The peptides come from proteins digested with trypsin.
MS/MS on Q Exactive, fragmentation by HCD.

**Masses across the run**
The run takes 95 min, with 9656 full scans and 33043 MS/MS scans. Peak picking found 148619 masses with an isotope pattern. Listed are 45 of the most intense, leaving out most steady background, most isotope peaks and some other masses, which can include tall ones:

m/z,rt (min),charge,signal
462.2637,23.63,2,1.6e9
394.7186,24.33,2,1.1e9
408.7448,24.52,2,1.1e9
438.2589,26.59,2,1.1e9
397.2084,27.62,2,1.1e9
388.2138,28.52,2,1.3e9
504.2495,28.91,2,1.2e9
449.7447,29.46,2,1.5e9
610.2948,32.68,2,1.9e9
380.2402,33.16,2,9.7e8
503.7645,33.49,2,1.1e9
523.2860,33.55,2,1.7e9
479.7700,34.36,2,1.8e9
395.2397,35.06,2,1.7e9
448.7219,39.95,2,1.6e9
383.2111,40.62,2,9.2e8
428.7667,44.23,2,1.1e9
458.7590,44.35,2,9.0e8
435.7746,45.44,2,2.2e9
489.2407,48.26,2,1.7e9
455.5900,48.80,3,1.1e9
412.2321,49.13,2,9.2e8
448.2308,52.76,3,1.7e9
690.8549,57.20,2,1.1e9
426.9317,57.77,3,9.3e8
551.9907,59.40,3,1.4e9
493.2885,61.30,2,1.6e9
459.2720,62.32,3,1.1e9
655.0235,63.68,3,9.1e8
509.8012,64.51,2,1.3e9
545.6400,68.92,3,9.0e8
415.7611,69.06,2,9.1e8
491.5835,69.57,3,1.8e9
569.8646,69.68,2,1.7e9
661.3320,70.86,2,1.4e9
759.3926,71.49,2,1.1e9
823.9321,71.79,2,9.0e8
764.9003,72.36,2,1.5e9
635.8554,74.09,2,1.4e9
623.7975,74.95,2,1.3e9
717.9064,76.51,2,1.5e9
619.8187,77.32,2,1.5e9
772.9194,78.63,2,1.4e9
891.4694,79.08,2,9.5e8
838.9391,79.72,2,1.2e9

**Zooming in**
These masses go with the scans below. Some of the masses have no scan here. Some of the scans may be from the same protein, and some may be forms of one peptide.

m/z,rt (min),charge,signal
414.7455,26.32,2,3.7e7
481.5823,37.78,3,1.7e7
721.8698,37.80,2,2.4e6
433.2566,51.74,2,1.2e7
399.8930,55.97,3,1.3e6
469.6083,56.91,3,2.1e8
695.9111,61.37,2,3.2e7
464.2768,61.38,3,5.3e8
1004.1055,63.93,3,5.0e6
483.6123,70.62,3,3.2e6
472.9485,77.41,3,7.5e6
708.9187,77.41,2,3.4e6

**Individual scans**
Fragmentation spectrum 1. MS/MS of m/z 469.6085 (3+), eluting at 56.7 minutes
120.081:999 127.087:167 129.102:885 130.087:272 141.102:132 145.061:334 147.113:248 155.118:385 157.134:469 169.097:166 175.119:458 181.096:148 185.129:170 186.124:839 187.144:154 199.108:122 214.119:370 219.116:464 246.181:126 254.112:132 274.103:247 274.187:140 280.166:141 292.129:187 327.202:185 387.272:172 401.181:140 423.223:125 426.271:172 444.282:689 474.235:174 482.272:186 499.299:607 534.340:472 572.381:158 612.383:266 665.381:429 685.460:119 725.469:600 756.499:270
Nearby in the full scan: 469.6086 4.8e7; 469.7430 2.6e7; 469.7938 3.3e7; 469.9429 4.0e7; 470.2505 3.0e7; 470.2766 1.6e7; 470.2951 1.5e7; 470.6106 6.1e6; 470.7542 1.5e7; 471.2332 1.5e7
Candidate: M(+15.99)VSGFIALKPTVK
Confidence: 0.99
Peak identities: {"immonium F": 120.081, "y1-H2O+": 129.102, "y1-NH3+": 130.087, "y1+": 147.113, "a2+": 219.116, "y2+": 246.181, "int(SGF)": 292.129, "int(KPT)": 327.202, "y4-H2O+": 426.271, "y4+": 444.282, "b5-CH4SO+": 474.235, "b9++": 482.272, "y5+": 572.381, "y6+": 685.460, "y7+": 756.499}

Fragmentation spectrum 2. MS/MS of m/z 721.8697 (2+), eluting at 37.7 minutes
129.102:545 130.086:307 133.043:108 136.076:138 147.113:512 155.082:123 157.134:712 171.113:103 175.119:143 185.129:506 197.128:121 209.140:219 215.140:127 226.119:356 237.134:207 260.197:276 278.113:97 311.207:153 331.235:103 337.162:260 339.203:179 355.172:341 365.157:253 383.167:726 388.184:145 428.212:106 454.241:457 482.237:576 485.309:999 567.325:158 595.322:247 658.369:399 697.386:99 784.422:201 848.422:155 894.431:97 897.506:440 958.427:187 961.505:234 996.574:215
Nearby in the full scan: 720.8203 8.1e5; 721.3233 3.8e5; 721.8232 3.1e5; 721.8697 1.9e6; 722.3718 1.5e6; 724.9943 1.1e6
Candidate: SGTHVLSM(+15.99)EPGALK
Confidence: 0.99
Peak identities: {"y1-H2O+": 129.102, "y1-NH3+": 130.086, "y1+": 147.113, "int(PG)": 155.082, "int(AL-CO)": 157.134, "int(AL)": 185.129, "int(HV-CO)": 209.140, "int(PGA)": 226.119, "int(HV)": 237.134, "y2+": 260.197, "y3+": 331.235, "int(PGAL)": 339.203, "a4+": 355.172, "b4-H2O+": 365.157, "b4+": 383.167, "a5+": 454.241, "b5+": 482.237, "y5+": 485.309, "a6+": 567.325, "b6+": 595.322, "y7-CH4SO+": 697.386, "y8-CH4SO+": 784.422, "y8+": 848.422, "b9-CH4SO+": 894.431, "y9-CH4SO+": 897.506, "b9+": 958.427, "y9+": 961.505, "y10-CH4SO+": 996.574}

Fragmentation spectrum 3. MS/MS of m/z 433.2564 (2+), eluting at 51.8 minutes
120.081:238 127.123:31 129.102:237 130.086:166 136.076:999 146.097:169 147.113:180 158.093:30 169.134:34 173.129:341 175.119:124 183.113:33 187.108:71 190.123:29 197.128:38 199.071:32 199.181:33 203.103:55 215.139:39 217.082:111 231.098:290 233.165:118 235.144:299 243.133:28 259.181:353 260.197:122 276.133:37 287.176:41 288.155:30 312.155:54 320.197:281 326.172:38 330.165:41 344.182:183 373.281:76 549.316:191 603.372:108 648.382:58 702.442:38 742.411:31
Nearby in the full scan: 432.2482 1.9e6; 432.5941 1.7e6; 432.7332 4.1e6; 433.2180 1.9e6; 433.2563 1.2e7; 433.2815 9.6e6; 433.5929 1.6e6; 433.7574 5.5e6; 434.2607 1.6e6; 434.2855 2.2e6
Candidate: YVTELLK
Confidence: 0.90
Peak identities: {"y1-H2O+": 129.102, "y1-NH3+": 130.086, "immonium Y": 136.076, "y1+": 147.113, "a2+": 235.144, "y2+": 260.197, "int(VTE-H2O)": 312.155, "int(TEL-H2O)": 326.172, "int(VTE)": 330.165, "int(TEL)": 344.182, "y3+": 373.281, "y5+": 603.372, "y6+": 702.442}

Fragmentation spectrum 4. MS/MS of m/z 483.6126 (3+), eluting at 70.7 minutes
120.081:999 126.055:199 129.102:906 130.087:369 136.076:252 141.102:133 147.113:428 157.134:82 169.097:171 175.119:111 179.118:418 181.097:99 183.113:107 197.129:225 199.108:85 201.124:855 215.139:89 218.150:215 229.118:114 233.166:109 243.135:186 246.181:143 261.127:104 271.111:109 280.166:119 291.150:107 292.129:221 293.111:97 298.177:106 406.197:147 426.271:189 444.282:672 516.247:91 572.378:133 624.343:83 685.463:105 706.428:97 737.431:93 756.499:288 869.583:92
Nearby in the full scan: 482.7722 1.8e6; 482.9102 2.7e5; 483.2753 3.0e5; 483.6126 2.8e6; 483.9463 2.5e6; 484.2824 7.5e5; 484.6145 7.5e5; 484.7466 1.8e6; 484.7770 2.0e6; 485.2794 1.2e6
Relative to scan 1, this peptide measures about 42.01 Da heavier. Shared peaks include that scan's y1+, y2+, y4+, y5+, y6+ and y7+.
Candidate: (+42.01)-M(+15.99)VSGFIALKPTVK
Confidence: 0.85
Peak identities: {"immonium F": 120.081, "y1-H2O+": 129.102, "y1-NH3+": 130.087, "y1+": 147.113, "y2+": 246.181, "a2+": 261.127, "b2-H2O+": 271.111, "int(PTV-H2O)": 280.166, "int(SGF)": 292.129, "int(PTV)": 298.177, "y4-H2O+": 426.271, "y4+": 444.282, "b5-CH4SO+": 516.247, "y5+": 572.378, "y6+": 685.463, "y7+": 756.499, "y8+": 869.583}

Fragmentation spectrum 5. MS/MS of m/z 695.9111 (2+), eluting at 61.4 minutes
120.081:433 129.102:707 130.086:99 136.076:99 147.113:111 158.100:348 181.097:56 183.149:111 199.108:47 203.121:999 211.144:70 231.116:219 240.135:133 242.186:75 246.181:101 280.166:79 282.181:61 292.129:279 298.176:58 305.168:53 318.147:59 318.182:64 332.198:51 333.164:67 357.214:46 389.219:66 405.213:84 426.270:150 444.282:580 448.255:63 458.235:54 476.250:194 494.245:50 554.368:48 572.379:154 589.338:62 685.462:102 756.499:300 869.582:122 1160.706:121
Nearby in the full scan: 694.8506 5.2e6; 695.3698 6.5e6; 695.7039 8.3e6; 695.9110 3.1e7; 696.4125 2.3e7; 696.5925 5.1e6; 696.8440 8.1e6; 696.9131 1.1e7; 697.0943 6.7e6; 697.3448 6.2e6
Compared with scan 1, this peptide measures about 16.00 Da lighter. Shared peaks include that scan's y1+, y2+, y4+, y5+, y6+ and y7+.
Candidate: MVSGFIALKPTVK
Confidence: 0.99
Peak identities: {"immonium F": 120.081, "y1-H2O+": 129.102, "y1-NH3+": 130.086, "y1+": 147.113, "int(PT-H2O)": 181.097, "int(PT)": 199.108, "a2+": 203.121, "b2+": 231.116, "int(LK)": 242.186, "y2+": 246.181, "int(PTV-H2O)": 280.166, "int(SGF)": 292.129, "int(PTV)": 298.176, "b3+": 318.147, "int(GFI)": 318.182, "int(FIA)": 332.198, "int(GFIA)": 389.219, "int(SGFI)": 405.213, "y4-H2O+": 426.270, "y4+": 444.282, "y5-H2O+": 554.368, "y5+": 572.379, "y6+": 685.462, "y7+": 756.499, "y8+": 869.582, "y11+": 1160.706}

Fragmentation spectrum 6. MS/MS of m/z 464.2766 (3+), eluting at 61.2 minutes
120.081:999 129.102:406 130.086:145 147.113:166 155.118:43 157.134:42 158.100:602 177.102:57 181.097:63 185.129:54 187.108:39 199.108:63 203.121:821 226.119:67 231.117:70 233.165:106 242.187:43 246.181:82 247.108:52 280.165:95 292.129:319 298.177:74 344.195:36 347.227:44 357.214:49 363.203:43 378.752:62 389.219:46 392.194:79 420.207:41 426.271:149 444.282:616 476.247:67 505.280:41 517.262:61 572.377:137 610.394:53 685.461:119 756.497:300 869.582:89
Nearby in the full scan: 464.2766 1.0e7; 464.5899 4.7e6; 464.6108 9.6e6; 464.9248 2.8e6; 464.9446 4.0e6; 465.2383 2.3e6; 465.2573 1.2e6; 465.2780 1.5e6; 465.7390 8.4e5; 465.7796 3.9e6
The same neutral mass as scan 5, in a different charge state and at about the same time. The peaks in common include that scan's b2+, y1+, y2+, y4+, y5+, y6+, y7+ and y8+.
Candidate: MVSGFIALKPTVK
Confidence: 0.99
Peak identities: {"immonium F": 120.081, "y1-H2O+": 129.102, "y1-NH3+": 130.086, "y1+": 147.113, "int(IA-CO)": 157.134, "int(PT-H2O)": 181.097, "int(IA)": 185.129, "int(VS)": 187.108, "int(PT)": 199.108, "a2+": 203.121, "b2+": 231.117, "int(LK)": 242.187, "y2+": 246.181, "int(PTV-H2O)": 280.165, "int(SGF)": 292.129, "int(PTV)": 298.177, "y3+": 347.227, "y7++": 378.752, "int(GFIA)": 389.219, "y4-H2O+": 426.271, "y4+": 444.282, "y5+": 572.377, "y6+": 685.461, "y7+": 756.497, "y8+": 869.582}

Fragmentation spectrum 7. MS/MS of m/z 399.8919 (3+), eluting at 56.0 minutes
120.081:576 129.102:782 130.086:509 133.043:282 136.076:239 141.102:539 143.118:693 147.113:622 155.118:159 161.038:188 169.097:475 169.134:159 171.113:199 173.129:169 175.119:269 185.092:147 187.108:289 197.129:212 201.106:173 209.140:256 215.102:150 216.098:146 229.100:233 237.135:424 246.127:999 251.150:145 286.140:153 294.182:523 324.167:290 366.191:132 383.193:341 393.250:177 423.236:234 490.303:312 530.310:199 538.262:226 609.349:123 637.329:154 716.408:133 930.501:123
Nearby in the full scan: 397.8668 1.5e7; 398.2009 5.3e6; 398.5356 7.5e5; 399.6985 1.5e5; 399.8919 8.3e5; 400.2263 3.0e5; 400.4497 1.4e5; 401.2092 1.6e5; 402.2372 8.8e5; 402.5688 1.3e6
Candidate: PAVDVSVHVFK
Confidence: 0.99
Peak identities: {"immonium F": 120.081, "y1-H2O+": 129.102, "y1-NH3+": 130.086, "a2+": 141.102, "y1+": 147.113, "b2+": 169.097, "y3++": 197.129, "int(AVD)": 286.140, "y2+": 294.182, "int(SVH)": 324.167, "b4+": 383.193, "y3+": 393.250, "int(VSVH)": 423.236, "y4+": 530.310, "y6+": 716.408, "y8+": 930.501}

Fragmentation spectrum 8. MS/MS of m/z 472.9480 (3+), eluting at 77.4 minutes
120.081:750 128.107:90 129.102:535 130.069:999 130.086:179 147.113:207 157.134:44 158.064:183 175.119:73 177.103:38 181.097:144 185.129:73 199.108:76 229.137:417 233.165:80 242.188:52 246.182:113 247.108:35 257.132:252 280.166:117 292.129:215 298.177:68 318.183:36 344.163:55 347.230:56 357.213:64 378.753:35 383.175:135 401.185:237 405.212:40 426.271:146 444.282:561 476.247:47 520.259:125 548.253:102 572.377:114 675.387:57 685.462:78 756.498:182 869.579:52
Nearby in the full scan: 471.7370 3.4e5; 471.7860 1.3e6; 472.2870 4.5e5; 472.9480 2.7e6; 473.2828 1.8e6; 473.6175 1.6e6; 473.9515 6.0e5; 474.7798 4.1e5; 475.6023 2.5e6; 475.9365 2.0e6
Compared with scan 6, the neutral mass is about 26.01 Da heavier. The peaks in common include scan 6's y2+, y3+, y4+, y5+, y6+, y7+, y7++ and y8+. Moved by the same mass: scan 6's b2+ to 257.132.
Candidate: (+26.02)-MVSGFIALKPTVK
Confidence: 0.90
Peak identities: {"immonium F": 120.081, "y1-H2O+": 129.102, "a1+": 130.069, "y1-NH3+": 130.086, "y1+": 147.113, "int(IA-CO)": 157.134, "b1+": 158.064, "int(PT-H2O)": 181.097, "int(IA)": 185.129, "int(PT)": 199.108, "a2+": 229.137, "int(LK)": 242.188, "y2+": 246.182, "b2+": 257.132, "int(PTV-H2O)": 280.166, "int(SGF)": 292.129, "int(PTV)": 298.177, "int(GFI)": 318.183, "b3+": 344.163, "y3+": 347.230, "y7++": 378.753, "b4-H2O+": 383.175, "b4+": 401.185, "int(SGFI)": 405.212, "y4-H2O+": 426.271, "y4+": 444.282, "a5+": 520.259, "b5+": 548.253, "y5+": 572.377, "y6+": 685.462, "y7+": 756.498, "y8+": 869.579}

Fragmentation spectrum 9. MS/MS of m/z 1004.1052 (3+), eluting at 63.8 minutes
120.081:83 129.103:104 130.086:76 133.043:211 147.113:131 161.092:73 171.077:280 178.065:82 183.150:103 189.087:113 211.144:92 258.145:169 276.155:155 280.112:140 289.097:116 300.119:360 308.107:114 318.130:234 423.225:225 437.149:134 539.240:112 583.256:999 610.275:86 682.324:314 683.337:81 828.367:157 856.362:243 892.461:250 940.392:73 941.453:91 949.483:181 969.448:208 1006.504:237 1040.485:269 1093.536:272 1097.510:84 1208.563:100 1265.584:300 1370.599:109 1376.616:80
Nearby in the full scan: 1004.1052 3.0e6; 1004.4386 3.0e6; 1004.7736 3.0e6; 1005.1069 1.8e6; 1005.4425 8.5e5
Candidate: STELC(+57.02)AGHLAGGTDSC(+57.02)QGDSGGPLVC(+57.02)FEK
Confidence: 0.99
Peak identities: {"immonium F": 120.081, "y1-H2O+": 129.103, "y1-NH3+": 130.086, "immonium C(cam)": 133.043, "y1+": 147.113, "a2+": 161.092, "b2-H2O+": 171.077, "int(PL-CO)": 183.150, "b2+": 189.087, "int(PL)": 211.144, "y2-H2O+": 258.145, "y2+": 276.155, "int(C(+57.02)F-CO)": 280.112, "int(C(+57.02)Q)": 289.097, "b3-H2O+": 300.119, "int(C(+57.02)F)": 308.107, "b3+": 318.130, "y3+": 423.225, "int(C(+57.02)FE)": 437.149, "y4+": 583.256, "y5+": 682.324, "a8+": 828.367, "b8+": 856.362, "y7+": 892.461, "a9+": 941.453, "y8+": 949.483, "b9+": 969.448, "y9+": 1006.504, "b10+": 1040.485, "y10+": 1093.536, "b11+": 1097.510, "y11+": 1208.563, "y12+": 1265.584, "b14+": 1370.599, "y13-NH3+": 1376.616}

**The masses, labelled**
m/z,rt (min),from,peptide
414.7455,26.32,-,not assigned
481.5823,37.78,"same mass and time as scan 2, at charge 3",SGTHVLSM(+15.99)EPGALK
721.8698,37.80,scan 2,SGTHVLSM(+15.99)EPGALK
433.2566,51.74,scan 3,YVTELLK
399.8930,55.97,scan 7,PAVDVSVHVFK
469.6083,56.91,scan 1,M(+15.99)VSGFIALKPTVK
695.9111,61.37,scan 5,MVSGFIALKPTVK
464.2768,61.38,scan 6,MVSGFIALKPTVK
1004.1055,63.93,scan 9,STELC(+57.02)AGHLAGGTDSC(+57.02)QGDSGGPLVC(+57.02)FEK
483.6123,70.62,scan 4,(+42.01)-M(+15.99)VSGFIALKPTVK
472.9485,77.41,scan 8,(+26.02)-MVSGFIALKPTVK
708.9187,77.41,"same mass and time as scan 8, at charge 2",(+26.02)-MVSGFIALKPTVK